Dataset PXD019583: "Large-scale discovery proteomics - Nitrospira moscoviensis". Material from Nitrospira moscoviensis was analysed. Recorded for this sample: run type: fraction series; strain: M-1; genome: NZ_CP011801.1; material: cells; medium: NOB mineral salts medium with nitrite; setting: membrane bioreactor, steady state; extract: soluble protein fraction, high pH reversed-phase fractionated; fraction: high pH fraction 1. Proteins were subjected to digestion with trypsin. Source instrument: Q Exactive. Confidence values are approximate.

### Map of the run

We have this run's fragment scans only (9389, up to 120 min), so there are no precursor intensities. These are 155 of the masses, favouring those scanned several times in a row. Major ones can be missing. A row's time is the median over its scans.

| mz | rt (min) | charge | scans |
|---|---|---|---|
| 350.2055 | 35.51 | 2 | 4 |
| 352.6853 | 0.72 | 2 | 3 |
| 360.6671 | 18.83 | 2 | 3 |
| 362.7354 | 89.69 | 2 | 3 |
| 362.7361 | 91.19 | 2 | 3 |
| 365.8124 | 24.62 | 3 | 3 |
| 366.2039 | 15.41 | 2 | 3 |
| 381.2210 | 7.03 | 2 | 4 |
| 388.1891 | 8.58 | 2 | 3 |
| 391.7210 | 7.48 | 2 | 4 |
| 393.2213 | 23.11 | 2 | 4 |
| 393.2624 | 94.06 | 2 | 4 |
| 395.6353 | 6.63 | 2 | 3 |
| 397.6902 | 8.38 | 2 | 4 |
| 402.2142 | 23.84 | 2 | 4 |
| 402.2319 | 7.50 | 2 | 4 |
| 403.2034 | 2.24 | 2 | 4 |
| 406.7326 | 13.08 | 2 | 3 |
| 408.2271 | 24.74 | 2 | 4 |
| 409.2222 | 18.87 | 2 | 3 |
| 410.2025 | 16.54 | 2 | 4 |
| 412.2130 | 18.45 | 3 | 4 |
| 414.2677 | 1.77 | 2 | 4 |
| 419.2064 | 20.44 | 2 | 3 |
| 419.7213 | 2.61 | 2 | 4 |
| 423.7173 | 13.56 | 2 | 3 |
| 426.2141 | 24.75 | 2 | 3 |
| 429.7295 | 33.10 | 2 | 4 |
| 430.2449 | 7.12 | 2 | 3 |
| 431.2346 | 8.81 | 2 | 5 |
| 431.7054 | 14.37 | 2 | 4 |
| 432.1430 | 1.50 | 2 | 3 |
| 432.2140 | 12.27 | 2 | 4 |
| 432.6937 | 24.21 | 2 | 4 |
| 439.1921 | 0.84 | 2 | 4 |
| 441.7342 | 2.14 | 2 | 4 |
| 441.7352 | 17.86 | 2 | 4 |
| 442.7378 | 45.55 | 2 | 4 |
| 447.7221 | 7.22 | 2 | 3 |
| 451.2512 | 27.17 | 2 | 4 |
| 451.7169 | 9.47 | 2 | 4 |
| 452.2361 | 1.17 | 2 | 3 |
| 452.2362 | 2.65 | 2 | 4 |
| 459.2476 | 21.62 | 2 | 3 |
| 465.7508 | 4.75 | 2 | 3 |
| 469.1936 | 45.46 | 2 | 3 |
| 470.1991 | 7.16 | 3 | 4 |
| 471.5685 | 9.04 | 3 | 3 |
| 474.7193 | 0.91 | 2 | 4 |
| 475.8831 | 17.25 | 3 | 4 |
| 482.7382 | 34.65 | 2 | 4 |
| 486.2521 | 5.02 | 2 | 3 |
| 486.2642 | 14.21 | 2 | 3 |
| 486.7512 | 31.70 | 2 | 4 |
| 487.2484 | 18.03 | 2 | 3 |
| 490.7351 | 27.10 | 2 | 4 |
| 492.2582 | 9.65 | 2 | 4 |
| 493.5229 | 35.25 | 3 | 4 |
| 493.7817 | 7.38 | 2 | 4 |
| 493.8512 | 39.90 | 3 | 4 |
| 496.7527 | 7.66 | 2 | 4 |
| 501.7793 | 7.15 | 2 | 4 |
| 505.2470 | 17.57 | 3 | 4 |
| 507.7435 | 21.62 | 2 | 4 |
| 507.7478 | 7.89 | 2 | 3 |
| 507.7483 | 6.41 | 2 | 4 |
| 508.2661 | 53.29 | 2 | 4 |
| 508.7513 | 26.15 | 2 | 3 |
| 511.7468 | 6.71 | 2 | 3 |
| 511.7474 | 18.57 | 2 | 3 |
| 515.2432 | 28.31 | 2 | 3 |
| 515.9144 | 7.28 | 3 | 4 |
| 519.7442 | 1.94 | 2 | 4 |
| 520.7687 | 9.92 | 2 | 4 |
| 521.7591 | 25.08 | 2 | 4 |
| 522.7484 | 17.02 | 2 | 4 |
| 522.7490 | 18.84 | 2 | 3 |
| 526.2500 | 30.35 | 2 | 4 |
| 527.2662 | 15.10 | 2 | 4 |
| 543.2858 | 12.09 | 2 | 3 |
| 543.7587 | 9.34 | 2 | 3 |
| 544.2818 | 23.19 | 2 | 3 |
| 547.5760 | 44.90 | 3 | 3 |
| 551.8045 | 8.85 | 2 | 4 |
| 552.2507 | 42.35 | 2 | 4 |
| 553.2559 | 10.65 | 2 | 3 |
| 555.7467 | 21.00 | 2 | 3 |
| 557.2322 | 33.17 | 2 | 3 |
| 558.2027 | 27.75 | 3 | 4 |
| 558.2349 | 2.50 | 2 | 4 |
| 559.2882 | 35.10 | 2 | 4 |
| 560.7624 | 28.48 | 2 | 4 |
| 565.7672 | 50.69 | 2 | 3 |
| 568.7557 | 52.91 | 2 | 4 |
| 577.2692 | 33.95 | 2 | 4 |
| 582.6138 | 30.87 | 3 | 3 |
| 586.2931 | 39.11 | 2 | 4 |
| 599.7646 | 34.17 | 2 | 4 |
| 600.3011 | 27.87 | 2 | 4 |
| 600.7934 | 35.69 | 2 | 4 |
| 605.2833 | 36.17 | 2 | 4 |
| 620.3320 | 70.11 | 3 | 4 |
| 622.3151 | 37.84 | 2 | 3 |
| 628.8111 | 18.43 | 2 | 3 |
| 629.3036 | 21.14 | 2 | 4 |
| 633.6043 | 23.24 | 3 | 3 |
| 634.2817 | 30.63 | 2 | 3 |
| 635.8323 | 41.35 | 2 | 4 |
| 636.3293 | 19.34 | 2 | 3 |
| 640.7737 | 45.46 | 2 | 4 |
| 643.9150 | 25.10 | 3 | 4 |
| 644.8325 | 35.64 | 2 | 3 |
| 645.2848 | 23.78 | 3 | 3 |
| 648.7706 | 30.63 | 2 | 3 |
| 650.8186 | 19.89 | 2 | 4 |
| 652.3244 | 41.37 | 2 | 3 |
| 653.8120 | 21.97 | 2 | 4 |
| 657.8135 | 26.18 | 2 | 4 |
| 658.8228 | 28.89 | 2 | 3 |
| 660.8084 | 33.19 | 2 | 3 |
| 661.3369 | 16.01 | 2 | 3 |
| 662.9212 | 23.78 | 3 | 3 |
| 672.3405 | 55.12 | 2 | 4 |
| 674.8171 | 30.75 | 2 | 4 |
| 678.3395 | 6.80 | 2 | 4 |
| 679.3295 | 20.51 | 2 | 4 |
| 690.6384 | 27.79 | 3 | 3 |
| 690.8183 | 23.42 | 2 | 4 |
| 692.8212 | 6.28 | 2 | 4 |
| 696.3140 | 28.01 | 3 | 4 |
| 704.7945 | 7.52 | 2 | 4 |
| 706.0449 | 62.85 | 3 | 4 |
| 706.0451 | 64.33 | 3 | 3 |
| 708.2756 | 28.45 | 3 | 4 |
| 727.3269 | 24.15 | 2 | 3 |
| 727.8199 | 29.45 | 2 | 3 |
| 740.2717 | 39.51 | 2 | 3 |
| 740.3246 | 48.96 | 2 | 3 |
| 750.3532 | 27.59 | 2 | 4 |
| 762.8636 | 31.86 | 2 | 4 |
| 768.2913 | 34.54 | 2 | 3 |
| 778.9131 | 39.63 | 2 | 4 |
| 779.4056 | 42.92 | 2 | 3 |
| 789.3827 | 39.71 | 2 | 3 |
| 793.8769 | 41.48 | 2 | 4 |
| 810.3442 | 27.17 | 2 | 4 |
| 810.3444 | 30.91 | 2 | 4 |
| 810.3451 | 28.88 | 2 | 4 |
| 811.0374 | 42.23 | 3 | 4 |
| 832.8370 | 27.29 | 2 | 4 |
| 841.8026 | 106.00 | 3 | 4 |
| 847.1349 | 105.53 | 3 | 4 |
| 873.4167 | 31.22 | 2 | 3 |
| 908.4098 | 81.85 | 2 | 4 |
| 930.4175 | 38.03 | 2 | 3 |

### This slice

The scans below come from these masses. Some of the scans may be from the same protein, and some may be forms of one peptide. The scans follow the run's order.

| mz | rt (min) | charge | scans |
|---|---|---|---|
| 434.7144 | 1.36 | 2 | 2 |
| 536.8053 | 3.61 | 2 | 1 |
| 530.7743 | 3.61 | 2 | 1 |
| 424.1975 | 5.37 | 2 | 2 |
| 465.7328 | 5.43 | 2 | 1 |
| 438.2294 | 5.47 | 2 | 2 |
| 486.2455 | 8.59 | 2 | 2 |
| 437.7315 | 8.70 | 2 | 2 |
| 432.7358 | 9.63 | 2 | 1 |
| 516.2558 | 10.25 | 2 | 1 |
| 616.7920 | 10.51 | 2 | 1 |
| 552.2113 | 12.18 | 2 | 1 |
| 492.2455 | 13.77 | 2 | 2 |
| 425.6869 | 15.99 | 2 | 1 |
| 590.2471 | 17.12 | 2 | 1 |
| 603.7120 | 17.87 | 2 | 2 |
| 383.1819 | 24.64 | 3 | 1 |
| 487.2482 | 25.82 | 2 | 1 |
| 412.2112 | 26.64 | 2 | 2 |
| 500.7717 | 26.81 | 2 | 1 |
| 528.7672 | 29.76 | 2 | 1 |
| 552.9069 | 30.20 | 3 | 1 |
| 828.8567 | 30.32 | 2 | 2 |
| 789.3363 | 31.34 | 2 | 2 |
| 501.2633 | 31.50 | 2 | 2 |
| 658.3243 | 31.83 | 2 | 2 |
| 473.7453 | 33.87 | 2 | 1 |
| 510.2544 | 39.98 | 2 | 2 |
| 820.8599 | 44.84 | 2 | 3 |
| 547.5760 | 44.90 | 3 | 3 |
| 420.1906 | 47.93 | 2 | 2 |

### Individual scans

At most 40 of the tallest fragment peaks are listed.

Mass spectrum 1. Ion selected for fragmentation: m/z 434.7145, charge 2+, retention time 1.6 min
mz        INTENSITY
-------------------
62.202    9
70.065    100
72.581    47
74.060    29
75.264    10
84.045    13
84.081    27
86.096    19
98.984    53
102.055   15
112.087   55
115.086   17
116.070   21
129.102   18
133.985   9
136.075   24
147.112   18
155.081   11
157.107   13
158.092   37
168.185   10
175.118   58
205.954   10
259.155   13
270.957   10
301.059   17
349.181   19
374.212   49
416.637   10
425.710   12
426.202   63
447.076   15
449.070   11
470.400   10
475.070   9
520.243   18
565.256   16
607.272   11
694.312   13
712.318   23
Hits:
1. RFSESSR, 0.98
Source protein: Uncharacterized protein (NITMOv2_3920, A0A0K2GH70)
Fragment assignments: {"y1": 175.118, "y3": 349.181, "y5": 565.256, "y6": 712.318, "b4": 520.243, "b5": 607.272, "b6": 694.312, "y1-H2O": 157.107, "y1-NH3": 158.092, "p-H2O^2": 425.710, "p-NH3^2": 426.202, "imm E-H2O": 84.045, "imm E": 102.055, "imm R-NH3": 112.087}

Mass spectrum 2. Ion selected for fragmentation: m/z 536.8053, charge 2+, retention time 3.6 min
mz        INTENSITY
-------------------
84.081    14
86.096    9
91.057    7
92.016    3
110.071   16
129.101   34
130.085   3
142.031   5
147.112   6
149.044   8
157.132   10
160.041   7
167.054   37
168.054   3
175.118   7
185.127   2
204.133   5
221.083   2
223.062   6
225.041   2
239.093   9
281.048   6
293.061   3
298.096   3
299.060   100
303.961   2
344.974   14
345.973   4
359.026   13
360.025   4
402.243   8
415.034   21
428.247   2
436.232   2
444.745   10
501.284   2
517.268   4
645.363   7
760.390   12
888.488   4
Hits:
1. ALKDKDGAVR, 0.99
Source protein: HEAT repeat domain-containing protein (NITMOv2_4496, A0A0K2GIV2)
Fragment assignments: {"y1": 175.118, "y4": 402.243, "y5": 517.268, "y6": 645.363, "y7": 760.390, "y8": 888.488, "y8^2": 444.745, "y9^2": 501.284, "b2": 185.127, "b4": 428.247, "y8-NH3^2": 436.232, "a2": 157.132, "imm K-NH3": 84.081, "imm L/I": 86.096}

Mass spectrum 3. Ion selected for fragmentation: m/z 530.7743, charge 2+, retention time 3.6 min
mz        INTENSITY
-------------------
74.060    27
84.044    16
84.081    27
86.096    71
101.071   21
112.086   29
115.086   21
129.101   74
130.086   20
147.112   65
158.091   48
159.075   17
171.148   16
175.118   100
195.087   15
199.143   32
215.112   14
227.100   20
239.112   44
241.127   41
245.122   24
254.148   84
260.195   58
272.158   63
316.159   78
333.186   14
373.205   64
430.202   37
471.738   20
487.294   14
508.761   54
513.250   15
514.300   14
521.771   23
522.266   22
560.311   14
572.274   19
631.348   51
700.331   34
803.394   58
Hits:
1. TRGDAAQVSR, 0.99
Source protein: YhdP central domain-containing protein (NITMOv2_3250, A0A0K2GFA7)
Fragment assignments: {"y1": 175.118, "y5": 560.311, "y6": 631.348, "y8": 803.394, "b4": 430.202, "b6": 572.274, "b7": 700.331, "y1-NH3": 158.091, "y2-NH3": 245.122, "y9-NH3^2": 471.738, "b2-NH3": 241.127, "a1": 74.060, "p-H2O^2": 521.771, "p-NH3^2": 522.266, "imm Q-NH3": 84.044, "imm Q": 101.071, "imm R-NH3": 112.086}

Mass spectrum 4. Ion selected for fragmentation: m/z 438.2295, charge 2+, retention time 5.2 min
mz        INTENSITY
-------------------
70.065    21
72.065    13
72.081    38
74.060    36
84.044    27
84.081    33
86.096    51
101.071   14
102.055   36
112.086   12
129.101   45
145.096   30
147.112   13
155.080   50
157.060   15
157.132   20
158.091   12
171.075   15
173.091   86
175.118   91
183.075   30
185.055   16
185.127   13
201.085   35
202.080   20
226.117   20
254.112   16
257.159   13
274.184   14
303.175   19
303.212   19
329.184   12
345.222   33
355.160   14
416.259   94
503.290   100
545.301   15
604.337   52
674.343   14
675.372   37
Hits:
1. EAATSAAVR, 0.99
Source protein: HEAT repeat domain-containing protein (NITMOv2_4496, A0A0K2GIV2)
Fragment assignments: {"y1": 175.118, "y2": 274.184, "y3": 345.222, "y4": 416.259, "y5": 503.290, "y6": 604.337, "y7": 675.372, "b2": 201.085, "y1-NH3": 158.091, "y2-NH3": 257.159, "y7-H2O^2": 329.184, "b2-H2O": 183.075, "b3-H2O": 254.112, "b4-H2O": 355.160, "a1": 102.055, "a2": 173.091, "imm V": 72.081, "imm T": 74.060, "imm E-H2O": 84.044, "imm R-NH3": 112.086}

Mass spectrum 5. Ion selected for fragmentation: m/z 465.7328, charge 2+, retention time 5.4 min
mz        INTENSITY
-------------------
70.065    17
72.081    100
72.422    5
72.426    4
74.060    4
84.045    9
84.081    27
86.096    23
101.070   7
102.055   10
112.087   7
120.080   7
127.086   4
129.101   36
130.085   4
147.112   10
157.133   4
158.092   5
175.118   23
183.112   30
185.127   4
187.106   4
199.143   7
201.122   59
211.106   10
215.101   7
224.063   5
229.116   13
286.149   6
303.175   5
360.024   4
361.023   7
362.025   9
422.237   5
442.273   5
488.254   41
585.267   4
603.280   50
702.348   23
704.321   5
Hits:
1. EVVDGQQR, 0.90
Source protein: GmrSD restriction endonucleases N-terminal domain-containing protein (NITMOv2_1306, A0A0K2GA33)
Fragment assignments: {"y1": 175.118, "y2": 303.175, "y4": 488.254, "y5": 603.280, "y6": 702.348, "b2": 229.116, "y1-NH3": 158.092, "y2-NH3": 286.149, "y5-H2O": 585.267, "b2-H2O": 211.106, "a1": 102.055, "a2": 201.122, "internal VD-CO": 187.106, "internal VV": 199.143, "internal VD": 215.101, "imm V": 72.081, "imm E-H2O": 84.045, "imm Q": 101.070, "imm R-NH3": 112.087}

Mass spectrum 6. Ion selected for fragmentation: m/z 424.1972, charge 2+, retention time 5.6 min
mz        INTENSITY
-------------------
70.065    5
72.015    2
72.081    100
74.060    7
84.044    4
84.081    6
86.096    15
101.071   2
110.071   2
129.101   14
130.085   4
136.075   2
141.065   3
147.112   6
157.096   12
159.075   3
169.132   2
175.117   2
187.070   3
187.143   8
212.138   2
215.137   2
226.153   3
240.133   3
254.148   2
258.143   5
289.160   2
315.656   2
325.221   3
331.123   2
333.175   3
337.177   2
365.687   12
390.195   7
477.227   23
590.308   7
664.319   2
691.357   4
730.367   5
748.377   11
Hits:
1. QDLSDGGR, 0.90
Source protein: Galactose-1-phosphate uridylyltransferase (galT, A0A0K2GGP8)
Fragment assignments: {"y1": 175.117, "y3": 289.160, "a1": 101.071, "imm Q-NH3": 84.044, "imm L/I": 86.096}

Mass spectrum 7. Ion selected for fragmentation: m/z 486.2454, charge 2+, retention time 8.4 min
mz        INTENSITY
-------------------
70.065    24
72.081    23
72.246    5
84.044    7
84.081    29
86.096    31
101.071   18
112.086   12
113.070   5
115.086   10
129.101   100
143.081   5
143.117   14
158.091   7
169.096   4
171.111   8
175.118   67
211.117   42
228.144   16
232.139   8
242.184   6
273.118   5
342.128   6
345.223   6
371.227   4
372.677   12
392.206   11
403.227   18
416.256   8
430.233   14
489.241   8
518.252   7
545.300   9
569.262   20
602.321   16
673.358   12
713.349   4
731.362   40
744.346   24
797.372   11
Hits:
1. ARPEDIDR, 0.98
Source protein: 2-isopropylmalate synthase (leuA, A0A0K2G8K3)
Fragment assignments: {"y1": 175.118, "y3": 403.227, "y4": 518.252, "y6": 744.346, "y6^2": 372.677, "b2": 228.144, "b5": 569.262, "b7": 797.372, "y1-NH3": 158.091, "y2-NH3": 273.118, "b2-NH3": 211.117, "internal PED": 342.128, "imm P": 70.065, "imm E-H2O": 84.044, "imm L/I": 86.096, "imm R-NH3": 112.086}
Another precursor seems to contribute: IKEIQEGR [z=2] - y2 232.139, b2 242.184, b3 371.227, y4 489.241, y5 602.321, y6 731.362

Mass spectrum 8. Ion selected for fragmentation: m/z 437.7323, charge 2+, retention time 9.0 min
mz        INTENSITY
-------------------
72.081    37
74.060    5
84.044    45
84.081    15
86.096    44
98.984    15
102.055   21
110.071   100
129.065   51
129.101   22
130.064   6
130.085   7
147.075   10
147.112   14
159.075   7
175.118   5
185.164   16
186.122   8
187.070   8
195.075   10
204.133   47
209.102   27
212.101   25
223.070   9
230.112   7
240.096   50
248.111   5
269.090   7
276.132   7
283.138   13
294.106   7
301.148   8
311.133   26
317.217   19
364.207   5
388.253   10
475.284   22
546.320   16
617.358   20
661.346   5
Hits:
1. EQAASALGK, 0.99
Source protein: HEAT repeat domain-containing protein (NITMOv2_4496, A0A0K2GIV2)
Fragment assignments: {"y1": 147.112, "y2": 204.133, "y3": 317.217, "y4": 388.253, "y5": 475.284, "y6": 546.320, "y7": 617.358, "y1-H2O": 129.101, "y1-NH3": 130.085, "y2-H2O": 186.122, "y8-H2O^2": 364.207, "b2-H2O": 240.096, "b3-H2O": 311.133, "a1": 102.055, "a2": 230.112, "a3": 301.148, "internal AS": 159.075, "imm E-H2O": 84.044, "imm K-NH3": 84.081, "imm L/I": 86.096}

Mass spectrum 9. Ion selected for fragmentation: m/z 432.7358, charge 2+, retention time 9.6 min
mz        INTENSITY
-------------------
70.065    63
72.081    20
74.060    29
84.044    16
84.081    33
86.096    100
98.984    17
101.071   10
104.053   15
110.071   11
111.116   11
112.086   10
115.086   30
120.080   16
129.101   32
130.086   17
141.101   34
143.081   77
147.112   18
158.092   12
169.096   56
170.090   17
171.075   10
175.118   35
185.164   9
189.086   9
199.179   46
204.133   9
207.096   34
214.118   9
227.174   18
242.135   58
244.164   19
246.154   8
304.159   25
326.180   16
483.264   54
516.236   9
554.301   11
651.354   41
Hits:
1. AAAPAPGGPR, 0.99
Source protein: Lipoprotein (NITMOv2_4015, A0A0K2GHT1)
Fragment assignments: {"y1": 175.118, "y5": 483.264, "y5^2": 242.135, "y6": 554.301, "y7": 651.354, "y7^2": 326.180, "b2": 143.081, "b3": 214.118, "y1-NH3": 158.092, "a2": 115.086, "imm P": 70.065, "imm R-NH3": 112.086}

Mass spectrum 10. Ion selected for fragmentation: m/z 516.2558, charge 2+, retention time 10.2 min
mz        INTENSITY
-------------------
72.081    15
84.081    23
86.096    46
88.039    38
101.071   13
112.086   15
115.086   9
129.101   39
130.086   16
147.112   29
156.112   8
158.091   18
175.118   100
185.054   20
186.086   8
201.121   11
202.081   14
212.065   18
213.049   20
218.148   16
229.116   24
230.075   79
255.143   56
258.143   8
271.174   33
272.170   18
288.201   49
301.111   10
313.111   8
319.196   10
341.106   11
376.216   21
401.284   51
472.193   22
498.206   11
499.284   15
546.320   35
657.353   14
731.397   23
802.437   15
Hits:
1. DNAGQGLGTAK, 0.99
Source protein: Alginate export domain-containing protein (NITMOv2_4425, A0A0K2GIM6)
Fragment assignments: {"y1": 147.112, "y2": 218.148, "y3": 319.196, "y4": 376.216, "y6": 546.320, "y8": 731.397, "y9": 802.437, "b2": 230.075, "b3": 301.111, "y1-H2O": 129.101, "y1-NH3": 130.086, "y2-NH3": 201.121, "y7-NH3": 657.353, "b2-H2O": 212.065, "b2-NH3": 213.049, "b4-NH3": 341.106, "a1": 88.039, "a2": 202.081, "internal NA-CO": 158.091, "internal NA": 186.086, "imm K-NH3": 84.081, "imm L/I": 86.096, "imm Q": 101.071}

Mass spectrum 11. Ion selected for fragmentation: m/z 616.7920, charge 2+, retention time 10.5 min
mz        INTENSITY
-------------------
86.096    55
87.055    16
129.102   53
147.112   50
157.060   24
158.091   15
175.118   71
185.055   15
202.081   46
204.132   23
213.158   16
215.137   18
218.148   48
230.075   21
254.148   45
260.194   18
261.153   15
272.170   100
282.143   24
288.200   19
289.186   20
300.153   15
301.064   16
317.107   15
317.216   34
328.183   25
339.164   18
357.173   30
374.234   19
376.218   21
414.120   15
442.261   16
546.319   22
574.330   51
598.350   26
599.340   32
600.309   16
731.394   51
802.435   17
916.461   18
Relative to scan 10, the neutral mass is about 201.07 Da heavier. Recurring here: scan 10's y1, y2, y4, y6, y8 and y9.
Hits:
1. SNDNAGQGLGTAK, 0.99
Source protein: Alginate export domain-containing protein (NITMOv2_4425, A0A0K2GIM6)
Fragment assignments: {"y1": 147.112, "y2": 218.148, "y4": 376.218, "y6": 546.319, "y8": 731.394, "y9": 802.435, "b2": 202.081, "b3": 317.107, "y1-H2O": 129.102, "b2-NH3": 185.055, "b4-NH3": 414.120, "imm L/I": 86.096, "imm N": 87.055}

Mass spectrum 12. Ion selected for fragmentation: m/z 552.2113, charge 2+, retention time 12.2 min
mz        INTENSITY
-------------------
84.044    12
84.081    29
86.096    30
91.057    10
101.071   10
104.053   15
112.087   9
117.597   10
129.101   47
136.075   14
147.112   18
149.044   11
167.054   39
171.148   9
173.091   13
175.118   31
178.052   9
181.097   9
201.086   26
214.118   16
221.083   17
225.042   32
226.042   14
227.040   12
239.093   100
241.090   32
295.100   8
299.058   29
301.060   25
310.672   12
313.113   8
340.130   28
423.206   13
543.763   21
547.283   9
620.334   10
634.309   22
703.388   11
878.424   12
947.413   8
Hits: no peptide assigned

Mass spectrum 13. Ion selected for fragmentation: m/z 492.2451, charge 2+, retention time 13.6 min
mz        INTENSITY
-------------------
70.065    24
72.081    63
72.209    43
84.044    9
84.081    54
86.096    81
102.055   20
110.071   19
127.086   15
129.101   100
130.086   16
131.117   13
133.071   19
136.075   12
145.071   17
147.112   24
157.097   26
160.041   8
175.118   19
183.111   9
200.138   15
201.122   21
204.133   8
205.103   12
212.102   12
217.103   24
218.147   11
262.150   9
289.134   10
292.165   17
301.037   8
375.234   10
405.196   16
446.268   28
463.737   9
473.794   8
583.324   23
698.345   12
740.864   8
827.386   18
Hits:
1. GVEDHALSR, 0.99
Source protein: Phosphoglycerate kinase (pgk, A0A0K2G913)
Fragment assignments: {"y1": 175.118, "y2": 262.150, "y3": 375.234, "y4": 446.268, "y5": 583.324, "y5^2": 292.165, "y6": 698.345, "y7": 827.386, "y8^2": 463.737, "b2": 157.097, "b8^2": 405.196, "a2": 129.101, "internal LS-H2O": 183.111, "internal LS": 201.122, "imm V": 72.081, "imm E-H2O": 84.044, "imm L/I": 86.096, "imm E": 102.055, "imm H": 110.071}

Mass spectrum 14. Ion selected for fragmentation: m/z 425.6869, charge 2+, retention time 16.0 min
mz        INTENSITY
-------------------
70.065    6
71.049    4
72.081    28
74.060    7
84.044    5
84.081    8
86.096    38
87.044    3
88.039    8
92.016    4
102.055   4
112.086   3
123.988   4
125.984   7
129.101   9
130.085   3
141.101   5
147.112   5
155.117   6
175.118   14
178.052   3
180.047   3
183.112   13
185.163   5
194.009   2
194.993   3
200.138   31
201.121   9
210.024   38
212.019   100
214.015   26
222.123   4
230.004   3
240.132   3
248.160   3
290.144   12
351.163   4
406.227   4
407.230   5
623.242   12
Hits:
1. NISMDDR, 0.95
Source protein: Uncharacterized protein (NITMOv2_3920, A0A0K2GH70)
Fragment assignments: {"y1": 175.118, "y2": 290.144, "y5": 623.242, "a2": 200.138, "imm L/I": 86.096, "imm D": 88.039, "imm R-NH3": 112.086}

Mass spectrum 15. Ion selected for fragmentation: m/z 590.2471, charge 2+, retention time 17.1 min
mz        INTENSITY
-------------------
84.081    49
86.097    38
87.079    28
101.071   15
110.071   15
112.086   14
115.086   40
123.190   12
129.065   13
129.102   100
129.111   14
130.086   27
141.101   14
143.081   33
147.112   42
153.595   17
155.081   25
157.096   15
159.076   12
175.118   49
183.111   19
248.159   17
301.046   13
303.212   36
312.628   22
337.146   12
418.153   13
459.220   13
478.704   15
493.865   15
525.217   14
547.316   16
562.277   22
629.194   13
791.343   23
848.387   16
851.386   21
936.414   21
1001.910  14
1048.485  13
Hits: unknown

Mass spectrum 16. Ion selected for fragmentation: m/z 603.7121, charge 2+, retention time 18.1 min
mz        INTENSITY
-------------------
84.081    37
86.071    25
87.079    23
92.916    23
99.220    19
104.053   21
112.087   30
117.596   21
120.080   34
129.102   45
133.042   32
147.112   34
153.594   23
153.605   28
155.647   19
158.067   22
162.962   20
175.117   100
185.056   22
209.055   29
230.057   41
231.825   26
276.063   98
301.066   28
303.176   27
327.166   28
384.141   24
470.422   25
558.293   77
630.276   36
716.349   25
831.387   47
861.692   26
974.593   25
Hits: no reliable match

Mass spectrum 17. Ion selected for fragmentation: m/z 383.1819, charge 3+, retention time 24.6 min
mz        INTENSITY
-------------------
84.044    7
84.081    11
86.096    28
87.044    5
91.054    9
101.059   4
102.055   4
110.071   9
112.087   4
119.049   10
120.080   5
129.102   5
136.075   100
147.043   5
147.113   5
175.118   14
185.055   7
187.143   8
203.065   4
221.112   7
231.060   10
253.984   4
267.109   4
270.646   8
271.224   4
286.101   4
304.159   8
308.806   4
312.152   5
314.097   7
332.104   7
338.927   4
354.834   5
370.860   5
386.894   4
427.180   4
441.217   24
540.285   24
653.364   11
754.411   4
Hits:
1. YDDTLVHER, 0.99
Source protein: Lipopolysaccharide core biosynthesis glycosyltransferase WaaE (waaE, A0A0K2GH34)
Fragment assignments: {"y1": 175.118, "y2": 304.159, "y3": 441.217, "y3^2": 221.112, "y4": 540.285, "y4^2": 270.646, "y5": 653.364, "y6": 754.411, "internal DD-CO": 203.065, "internal DD": 231.060, "internal HE": 267.109, "internal DDT-H2O": 314.097, "internal DDT": 332.104, "imm E-H2O": 84.044, "imm L/I": 86.096, "imm E": 102.055, "imm H": 110.071, "imm R-NH3": 112.087, "imm Y": 136.075}

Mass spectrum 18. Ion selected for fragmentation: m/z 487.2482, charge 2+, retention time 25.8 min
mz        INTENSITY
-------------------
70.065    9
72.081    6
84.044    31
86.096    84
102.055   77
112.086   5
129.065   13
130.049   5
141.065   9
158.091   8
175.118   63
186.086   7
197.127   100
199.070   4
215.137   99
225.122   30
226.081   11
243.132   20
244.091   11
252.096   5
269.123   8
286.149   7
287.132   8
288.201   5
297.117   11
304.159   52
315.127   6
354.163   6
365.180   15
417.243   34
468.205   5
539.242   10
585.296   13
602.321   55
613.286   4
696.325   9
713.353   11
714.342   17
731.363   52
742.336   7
Hits:
1. ELENAIER, 0.99
Source protein: Acetoacetate metabolism regulatory protein AtoC (atoC, A0A0K2G9H9)
Fragment assignments: {"y1": 175.118, "y2": 304.159, "y3": 417.243, "y5": 602.321, "y6": 731.363, "b2": 243.132, "y1-NH3": 158.091, "y2-H2O": 286.149, "y2-NH3": 287.132, "y5-NH3": 585.296, "y6-H2O": 713.353, "y6-NH3": 714.342, "b2-H2O": 225.122, "b3-H2O": 354.163, "b4-H2O": 468.205, "b5-H2O": 539.242, "a1": 102.055, "a2": 215.137, "internal NA": 186.086, "internal EN-H2O": 226.081, "internal EN": 244.091, "internal ENA-H2O": 297.117, "internal ENA": 315.127, "imm E-H2O": 84.044, "imm L/I": 86.096, "imm R-NH3": 112.086}

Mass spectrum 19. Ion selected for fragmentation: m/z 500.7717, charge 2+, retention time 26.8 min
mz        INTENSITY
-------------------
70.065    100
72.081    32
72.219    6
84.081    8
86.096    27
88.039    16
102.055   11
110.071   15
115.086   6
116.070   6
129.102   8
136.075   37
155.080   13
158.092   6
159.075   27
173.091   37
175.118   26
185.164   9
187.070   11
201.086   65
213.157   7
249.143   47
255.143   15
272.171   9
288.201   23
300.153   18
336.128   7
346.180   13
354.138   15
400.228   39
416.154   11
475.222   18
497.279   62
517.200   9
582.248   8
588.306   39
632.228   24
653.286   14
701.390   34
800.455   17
Hits:
1. AEVLLENGR, 0.99
Source protein: YhdP central domain-containing protein (NITMOv2_3250, A0A0K2GFA7)
Fragment assignments: {"y1": 175.118, "y3": 346.180, "y4": 475.222, "y5": 588.306, "y6": 701.390, "y7": 800.455, "b2": 201.086, "b3": 300.153, "y1-NH3": 158.092, "a2": 173.091, "imm V": 72.081, "imm L/I": 86.096, "imm E": 102.055}

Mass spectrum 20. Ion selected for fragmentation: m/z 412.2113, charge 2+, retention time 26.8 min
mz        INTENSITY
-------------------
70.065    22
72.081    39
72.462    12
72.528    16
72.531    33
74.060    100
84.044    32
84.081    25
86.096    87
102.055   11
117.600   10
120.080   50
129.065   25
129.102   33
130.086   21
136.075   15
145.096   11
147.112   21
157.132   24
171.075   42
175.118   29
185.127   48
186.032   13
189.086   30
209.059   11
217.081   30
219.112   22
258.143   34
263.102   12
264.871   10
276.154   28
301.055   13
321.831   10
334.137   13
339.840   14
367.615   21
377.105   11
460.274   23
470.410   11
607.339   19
Hits:
1. TDFAIEK, 0.95
Source protein: Uncharacterized protein (NITMOv2_3515, A0A0K2GH28)
Fragment assignments: {"y1": 147.112, "y2": 276.154, "y4": 460.274, "y5": 607.339, "b2": 217.081, "y1-H2O": 129.102, "y1-NH3": 130.086, "y2-H2O": 258.143, "a1": 74.060, "a2": 189.086, "internal AI-CO": 157.132, "internal AI": 185.127, "internal FA": 219.112, "internal DF": 263.102, "internal DFA": 334.137, "imm E-H2O": 84.044, "imm K-NH3": 84.081, "imm L/I": 86.096, "imm E": 102.055, "imm F": 120.080}

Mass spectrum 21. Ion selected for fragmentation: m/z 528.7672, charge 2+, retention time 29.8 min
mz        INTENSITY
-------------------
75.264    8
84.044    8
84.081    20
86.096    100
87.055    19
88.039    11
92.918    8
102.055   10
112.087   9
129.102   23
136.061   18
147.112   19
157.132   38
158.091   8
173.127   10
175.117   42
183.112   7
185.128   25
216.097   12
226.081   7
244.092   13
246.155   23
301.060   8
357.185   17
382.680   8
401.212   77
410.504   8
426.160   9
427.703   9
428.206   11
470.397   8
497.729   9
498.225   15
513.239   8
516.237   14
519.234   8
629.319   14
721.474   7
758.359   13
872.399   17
Hits:
1. LANELDPER, 0.99
Source protein: 6-phosphofructokinase (NITMOv2_1057, A0A0K2G961)
Fragment assignments: {"y1": 175.117, "y3": 401.212, "y4": 516.237, "y5": 629.319, "y6": 758.359, "y7": 872.399, "b2": 185.128, "b4": 428.206, "y1-NH3": 158.091, "y4-H2O": 498.225, "y7-H2O^2": 427.703, "a2": 157.132, "internal NE-CO": 216.097, "internal NE-H2O": 226.081, "internal NE": 244.092, "imm E-H2O": 84.044, "imm L/I": 86.096, "imm N": 87.055, "imm D": 88.039, "imm E": 102.055, "imm R-NH3": 112.087}

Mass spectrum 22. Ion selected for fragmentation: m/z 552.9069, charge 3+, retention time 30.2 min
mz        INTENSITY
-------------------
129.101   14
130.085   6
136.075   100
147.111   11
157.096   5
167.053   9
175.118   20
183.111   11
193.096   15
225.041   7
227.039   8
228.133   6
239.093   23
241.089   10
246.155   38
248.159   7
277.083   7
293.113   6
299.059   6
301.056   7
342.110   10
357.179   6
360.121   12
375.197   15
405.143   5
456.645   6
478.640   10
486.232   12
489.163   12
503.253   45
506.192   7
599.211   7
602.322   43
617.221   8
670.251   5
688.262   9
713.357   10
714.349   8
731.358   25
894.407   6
Hits:
1. ETM[Oxidation]EQAGYEVQEAR, 0.90
Source protein: Signal transduction response regulator, receiver domain (NITMOv2_0172, A0A0K2G7M4)
Fragment assignments: {"y1": 175.118, "y2": 246.155, "y3": 375.197, "y4": 503.253, "y5": 602.322, "y6": 731.358, "y4-NH3": 486.232, "y6-H2O": 713.357, "y6-H2O^2": 357.179, "b3-H2O": 360.121, "b4-H2O": 489.163, "b5-H2O": 617.221, "b6-H2O": 688.262, "internal VQ": 228.133, "internal M[Oxidation]E": 277.083, "internal YE": 293.113, "internal M[Oxidation]EQ": 405.143, "internal TM[Oxidation]EQ": 506.192, "imm Y": 136.075}

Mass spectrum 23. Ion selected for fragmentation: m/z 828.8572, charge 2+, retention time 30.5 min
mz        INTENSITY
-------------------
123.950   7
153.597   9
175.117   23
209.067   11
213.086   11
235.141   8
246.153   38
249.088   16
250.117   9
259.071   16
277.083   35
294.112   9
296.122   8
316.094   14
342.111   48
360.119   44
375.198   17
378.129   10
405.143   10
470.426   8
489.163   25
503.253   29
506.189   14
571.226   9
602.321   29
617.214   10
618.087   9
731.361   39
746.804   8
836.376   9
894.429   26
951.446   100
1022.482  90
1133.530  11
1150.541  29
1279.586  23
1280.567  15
Same neutral mass as scan 22, at another charge and at about the same time. Recurring here: that scan's y1, y2, y3, y4, y5 and y6.
Hits:
1. ETM[Oxidation]EQAGYEVQEAR, 0.98
Source protein: Signal transduction response regulator, receiver domain (NITMOv2_0172, A0A0K2G7M4)
Fragment assignments: {"y1": 175.117, "y2": 246.153, "y3": 375.198, "y4": 503.253, "y5": 602.321, "y6": 731.361, "y7": 894.429, "y8": 951.446, "y9": 1022.482, "y10": 1150.541, "y11": 1279.586, "b3": 378.129, "b2-H2O": 213.086, "b3-H2O": 360.119, "b4-H2O": 489.163, "b5-H2O": 617.214, "internal TM[Oxidation]": 249.088, "internal M[Oxidation]E-H2O": 259.071, "internal M[Oxidation]E": 277.083, "internal M[Oxidation]EQ": 405.143, "internal TM[Oxidation]EQ": 506.189}

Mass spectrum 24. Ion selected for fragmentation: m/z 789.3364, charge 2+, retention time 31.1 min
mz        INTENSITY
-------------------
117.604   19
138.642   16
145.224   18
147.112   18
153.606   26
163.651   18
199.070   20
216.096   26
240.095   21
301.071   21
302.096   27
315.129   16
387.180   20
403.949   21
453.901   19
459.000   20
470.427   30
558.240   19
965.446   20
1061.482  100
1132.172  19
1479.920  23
Hits:
1. DGEQSPGASMNVEEK, 0.60
Source protein: 2-isopropylmalate synthase (leuA, A0A0K2G8K3), if the peptide is right
Fragment assignments: {"y1": 147.112, "y10": 1061.482, "b3": 302.096, "internal GAS": 216.096, "internal GEQ": 315.129}

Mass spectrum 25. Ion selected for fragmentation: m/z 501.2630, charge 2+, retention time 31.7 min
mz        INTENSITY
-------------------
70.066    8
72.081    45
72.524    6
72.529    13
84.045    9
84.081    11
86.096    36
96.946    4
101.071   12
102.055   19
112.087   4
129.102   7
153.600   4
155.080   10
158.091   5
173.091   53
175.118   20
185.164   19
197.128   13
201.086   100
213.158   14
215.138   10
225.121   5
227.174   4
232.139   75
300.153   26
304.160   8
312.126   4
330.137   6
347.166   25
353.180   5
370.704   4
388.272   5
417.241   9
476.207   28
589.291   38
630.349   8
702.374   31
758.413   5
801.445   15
Against scan 19, this peptide measures about 0.98 Da heavier. Recurring here: that scan's b2, b3 and y1. Shifted by that mass: that scan's y3 to 347.166, y4 to 476.207, y5 to 589.291, y6 to 702.374, y7 to 801.445.
Hits:
1. AEVLLEN[Deamidated]GR, 0.99
Source protein: YhdP central domain-containing protein (NITMOv2_3250, A0A0K2GFA7)
Fragment assignments: {"y1": 175.118, "y2": 232.139, "y3": 347.166, "y4": 476.207, "y5": 589.291, "y6": 702.374, "y7": 801.445, "b2": 201.086, "b3": 300.153, "y1-NH3": 158.091, "y3-NH3": 330.137, "a2": 173.091, "internal VL-CO": 185.164, "internal VL": 213.158, "internal LL": 227.174, "imm V": 72.081, "imm E-H2O": 84.045, "imm L/I": 86.096, "imm E": 102.055, "imm R-NH3": 112.087}

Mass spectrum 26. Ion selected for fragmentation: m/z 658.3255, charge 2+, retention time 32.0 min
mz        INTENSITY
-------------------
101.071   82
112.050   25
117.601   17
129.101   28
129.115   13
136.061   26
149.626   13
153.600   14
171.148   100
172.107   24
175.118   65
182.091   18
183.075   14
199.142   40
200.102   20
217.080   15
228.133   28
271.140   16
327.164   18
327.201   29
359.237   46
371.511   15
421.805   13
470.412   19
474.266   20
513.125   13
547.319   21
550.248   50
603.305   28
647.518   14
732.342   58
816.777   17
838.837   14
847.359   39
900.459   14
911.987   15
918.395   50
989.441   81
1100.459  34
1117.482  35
Hits:
1. VVQAADEEDLAR, 0.99
Source protein: Regulatory protein RecX (recX, A0A0K2GD81)
Fragment assignments: {"y1": 175.118, "y3": 359.237, "y4": 474.266, "y5": 603.305, "y6": 732.342, "y7": 847.359, "y8": 918.395, "y9": 989.441, "b2": 199.142, "b3": 327.201, "y10-NH3": 1100.459, "y10-H2O^2": 550.248, "a2": 171.148, "internal QA-CO": 172.107, "internal QA": 200.102, "internal VQ": 228.133, "internal QAA": 271.140, "imm Q": 101.071}

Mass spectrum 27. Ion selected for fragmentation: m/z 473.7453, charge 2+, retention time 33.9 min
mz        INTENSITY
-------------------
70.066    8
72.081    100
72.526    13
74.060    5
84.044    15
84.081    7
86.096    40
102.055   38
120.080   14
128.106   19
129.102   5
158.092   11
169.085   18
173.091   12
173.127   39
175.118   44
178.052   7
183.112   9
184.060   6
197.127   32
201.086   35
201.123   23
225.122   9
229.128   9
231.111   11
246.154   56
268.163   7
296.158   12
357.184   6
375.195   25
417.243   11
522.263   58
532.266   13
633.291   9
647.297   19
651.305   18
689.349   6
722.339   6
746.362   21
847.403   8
Hits:
1. VTVDDLER, 0.90
Source protein: Putative cyclase (NITMOv2_2228, A0A0K2GCQ4)
Fragment assignments: {"y1": 175.118, "y3": 417.243, "y4": 532.266, "y5": 647.297, "y6": 746.362, "y7": 847.403, "b2": 201.123, "y1-NH3": 158.092, "b2-H2O": 183.112, "a2": 173.127, "imm V": 72.081, "imm T": 74.060, "imm E-H2O": 84.044, "imm L/I": 86.096, "imm E": 102.055}

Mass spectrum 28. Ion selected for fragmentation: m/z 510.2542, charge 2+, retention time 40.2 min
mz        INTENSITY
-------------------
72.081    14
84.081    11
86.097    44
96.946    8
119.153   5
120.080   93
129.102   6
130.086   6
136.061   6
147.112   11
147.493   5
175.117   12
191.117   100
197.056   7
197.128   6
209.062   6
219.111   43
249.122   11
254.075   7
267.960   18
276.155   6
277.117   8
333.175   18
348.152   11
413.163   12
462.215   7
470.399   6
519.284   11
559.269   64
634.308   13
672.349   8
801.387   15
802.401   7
Hits:
1. AFELPEGEK, 0.99
Source protein: Alginate export domain-containing protein (NITMOv2_4425, A0A0K2GIM6)
Fragment assignments: {"y1": 147.112, "y2": 276.155, "y3": 333.175, "y4": 462.215, "y5": 559.269, "y6": 672.349, "y7": 801.387, "b2": 219.111, "b3": 348.152, "y1-H2O": 129.102, "y1-NH3": 130.086, "a2": 191.117, "internal FE-CO": 249.122, "internal FE": 277.117, "internal PEGE": 413.163, "imm K-NH3": 84.081, "imm L/I": 86.097, "imm F": 120.080}

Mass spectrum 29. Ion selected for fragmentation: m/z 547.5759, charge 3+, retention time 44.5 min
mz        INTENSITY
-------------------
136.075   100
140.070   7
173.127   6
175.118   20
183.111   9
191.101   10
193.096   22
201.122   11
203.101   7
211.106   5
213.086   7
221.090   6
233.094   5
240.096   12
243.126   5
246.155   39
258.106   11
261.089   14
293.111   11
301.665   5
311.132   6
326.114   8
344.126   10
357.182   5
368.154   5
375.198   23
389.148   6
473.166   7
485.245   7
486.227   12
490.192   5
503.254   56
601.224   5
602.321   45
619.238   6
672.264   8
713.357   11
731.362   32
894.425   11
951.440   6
Compared with scan 22, the neutral mass is about 15.99 Da lighter. The peaks in common include that scan's y1, y2, y3, y4, y5 and y6.
Hits:
1. ETMEQAGYEVQEAR, 0.99
Source protein: Signal transduction response regulator, receiver domain (NITMOv2_0172, A0A0K2G7M4)
Fragment assignments: {"y1": 175.118, "y2": 246.155, "y3": 375.198, "y4": 503.254, "y5": 602.321, "y5^2": 301.665, "y6": 731.362, "y7": 894.425, "y8": 951.440, "b5": 619.238, "y3-H2O": 357.182, "y4-H2O": 485.245, "y4-NH3": 486.227, "y4-H2O^2": 243.126, "y6-H2O": 713.357, "b2-H2O": 213.086, "b3-H2O": 344.126, "b4-H2O": 473.166, "b5-H2O": 601.224, "b6-H2O": 672.264, "a2": 203.101, "internal GY-CO": 193.096, "internal GY": 221.090, "internal TM": 233.094, "internal EQ-H2O": 240.096, "internal EQ": 258.106, "internal ME": 261.089, "internal YE": 293.111, "internal MEQ": 389.148, "internal TMEQ": 490.192, "imm Y": 136.075}

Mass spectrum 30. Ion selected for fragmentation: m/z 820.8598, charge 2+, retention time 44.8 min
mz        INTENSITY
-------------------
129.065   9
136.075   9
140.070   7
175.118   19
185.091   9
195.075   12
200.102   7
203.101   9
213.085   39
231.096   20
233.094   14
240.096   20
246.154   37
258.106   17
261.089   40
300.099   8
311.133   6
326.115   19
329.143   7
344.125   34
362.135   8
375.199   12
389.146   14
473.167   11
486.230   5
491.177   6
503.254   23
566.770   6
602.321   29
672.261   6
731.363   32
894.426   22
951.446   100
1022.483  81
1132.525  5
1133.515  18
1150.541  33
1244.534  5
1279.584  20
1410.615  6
The same neutral mass as scan 29, at another charge and at about the same time. Recurring here: that scan's y1, y2, y3, y4, y5, y6, y7 and y8.
Hits:
1. ETMEQAGYEVQEAR, 0.99
Source protein: Signal transduction response regulator, receiver domain (NITMOv2_0172, A0A0K2G7M4)
Fragment assignments: {"y1": 175.118, "y2": 246.154, "y3": 375.199, "y4": 503.254, "y5": 602.321, "y6": 731.363, "y7": 894.426, "y8": 951.446, "y9": 1022.483, "y10": 1150.541, "y11": 1279.584, "y12": 1410.615, "b2": 231.096, "b3": 362.135, "b4": 491.177, "y4-NH3": 486.230, "y10-H2O": 1132.525, "y10-NH3": 1133.515, "y10-H2O^2": 566.770, "b2-H2O": 213.085, "b3-H2O": 344.125, "b4-H2O": 473.167, "b6-H2O": 672.261, "a2": 203.101, "internal AG": 129.065, "internal QA": 200.102, "internal TM": 233.094, "internal EQ-H2O": 240.096, "internal EQ": 258.106, "internal ME": 261.089, "internal EQA-H2O": 311.133, "internal EQA": 329.143, "internal MEQ": 389.146, "imm Y": 136.075}

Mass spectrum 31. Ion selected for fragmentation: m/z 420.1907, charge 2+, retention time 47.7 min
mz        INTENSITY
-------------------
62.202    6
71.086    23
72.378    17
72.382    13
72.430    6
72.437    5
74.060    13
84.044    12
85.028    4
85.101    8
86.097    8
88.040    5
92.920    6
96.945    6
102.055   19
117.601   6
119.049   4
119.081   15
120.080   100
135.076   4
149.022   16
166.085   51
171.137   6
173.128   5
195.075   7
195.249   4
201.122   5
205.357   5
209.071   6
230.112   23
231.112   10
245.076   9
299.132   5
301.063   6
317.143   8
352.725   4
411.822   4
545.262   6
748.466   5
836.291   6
Hits:
1. TQSLDEF, 0.95
Source protein: ACT domain-containing protein (NITMOv2_2302, A0A0K2GCP3)
Fragment assignments: {"y1": 166.085, "b2": 230.112, "b3": 317.143, "b5": 545.262, "b3-H2O": 299.132, "a1": 74.060, "internal SL-CO": 173.128, "internal SL": 201.122, "internal DE": 245.076, "imm E-H2O": 84.044, "imm L/I": 86.097, "imm D": 88.040, "imm E": 102.055, "imm F": 120.080}

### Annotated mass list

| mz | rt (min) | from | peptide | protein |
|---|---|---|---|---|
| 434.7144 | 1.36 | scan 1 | RFSESSR | Uncharacterized protein (A0A0K2GH70) |
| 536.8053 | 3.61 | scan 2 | ALKDKDGAVR | HEAT repeat domain-containing protein (A0A0K2GIV2) |
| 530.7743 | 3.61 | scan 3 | TRGDAAQVSR | YhdP central domain-containing protein (A0A0K2GFA7) |
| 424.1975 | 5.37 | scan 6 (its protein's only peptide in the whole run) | QDLSDGGR | galT (rests on one peptide) |
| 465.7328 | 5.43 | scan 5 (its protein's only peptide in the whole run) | EVVDGQQR | GmrSD restriction endonucleases N-terminal domain-containing protein (A0A0K2GA33) (rests on one peptide) |
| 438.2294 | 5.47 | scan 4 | EAATSAAVR | HEAT repeat domain-containing protein (A0A0K2GIV2) |
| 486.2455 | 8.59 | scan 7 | ARPEDIDR | leuA |
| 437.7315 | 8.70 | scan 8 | EQAASALGK | HEAT repeat domain-containing protein (A0A0K2GIV2) |
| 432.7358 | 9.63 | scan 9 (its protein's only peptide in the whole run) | AAAPAPGGPR | Lipoprotein (A0A0K2GHT1) (rests on one peptide) |
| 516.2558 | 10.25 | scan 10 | DNAGQGLGTAK | Alginate export domain-containing protein (A0A0K2GIM6) |
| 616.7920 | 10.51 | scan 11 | SNDNAGQGLGTAK | Alginate export domain-containing protein (A0A0K2GIM6) |
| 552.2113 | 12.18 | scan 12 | unassigned | - |
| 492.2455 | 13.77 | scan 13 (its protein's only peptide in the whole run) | GVEDHALSR | pgk (rests on one peptide) |
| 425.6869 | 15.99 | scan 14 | NISMDDR | Uncharacterized protein (A0A0K2GH70) |
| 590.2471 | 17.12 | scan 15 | unassigned | - |
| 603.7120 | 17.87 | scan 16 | unassigned | - |
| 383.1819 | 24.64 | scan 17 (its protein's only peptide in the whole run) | YDDTLVHER | waaE (rests on one peptide) |
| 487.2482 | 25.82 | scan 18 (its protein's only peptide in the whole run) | ELENAIER | atoC (rests on one peptide) |
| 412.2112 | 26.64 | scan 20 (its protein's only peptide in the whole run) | TDFAIEK | Uncharacterized protein (A0A0K2GH28) (rests on one peptide) |
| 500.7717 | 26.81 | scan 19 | AEVLLENGR | YhdP central domain-containing protein (A0A0K2GFA7) |
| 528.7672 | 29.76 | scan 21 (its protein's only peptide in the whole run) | LANELDPER | 6-phosphofructokinase (A0A0K2G961) (rests on one peptide) |
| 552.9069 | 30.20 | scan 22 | ETM[Oxidation]EQAGYEVQEAR | Signal transduction response regulator, receiver domain (A0A0K2G7M4) |
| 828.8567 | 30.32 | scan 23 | ETM[Oxidation]EQAGYEVQEAR | Signal transduction response regulator, receiver domain (A0A0K2G7M4) |
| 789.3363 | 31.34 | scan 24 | DGEQSPGASMNVEEK (uncertain) | leuA, if the peptide is right |
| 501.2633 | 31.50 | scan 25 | AEVLLEN[Deamidated]GR | YhdP central domain-containing protein (A0A0K2GFA7) |
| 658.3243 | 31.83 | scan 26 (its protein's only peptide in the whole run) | VVQAADEEDLAR | recX (rests on one peptide) |
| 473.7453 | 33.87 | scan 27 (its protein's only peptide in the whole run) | VTVDDLER | Putative cyclase (A0A0K2GCQ4) (rests on one peptide) |
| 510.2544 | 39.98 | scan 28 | AFELPEGEK | Alginate export domain-containing protein (A0A0K2GIM6) |
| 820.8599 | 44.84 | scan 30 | ETMEQAGYEVQEAR | Signal transduction response regulator, receiver domain (A0A0K2G7M4) |
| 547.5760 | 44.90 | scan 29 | ETMEQAGYEVQEAR | Signal transduction response regulator, receiver domain (A0A0K2G7M4) |
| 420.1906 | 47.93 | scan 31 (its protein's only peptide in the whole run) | TQSLDEF | ACT domain-containing protein (A0A0K2GCP3) (rests on one peptide) |

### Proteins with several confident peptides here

- Scans 1 and 14: 2 peptides of Uncharacterized protein (NITMOv2_3920, A0A0K2GH70). These scans cover residues 10-16 and 27-33 of its 63 residues.
- Scans 2, 4 and 8: 3 peptides of HEAT repeat domain-containing protein (NITMOv2_4496, A0A0K2GIV2). These scans cover residues 56-64, 86-94 and 107-116 of its 254 residues.
- Scans 3, 19 and 25: 2 peptides of YhdP central domain-containing protein (NITMOv2_3250, A0A0K2GFA7). These scans cover residues 566-575 and 931-939 of its 1119 residues.
- Scans 10, 11 and 28: 3 peptides of Alginate export domain-containing protein (NITMOv2_4425, A0A0K2GIM6). These scans cover residues 36-44 and 325-337 of its 568 residues.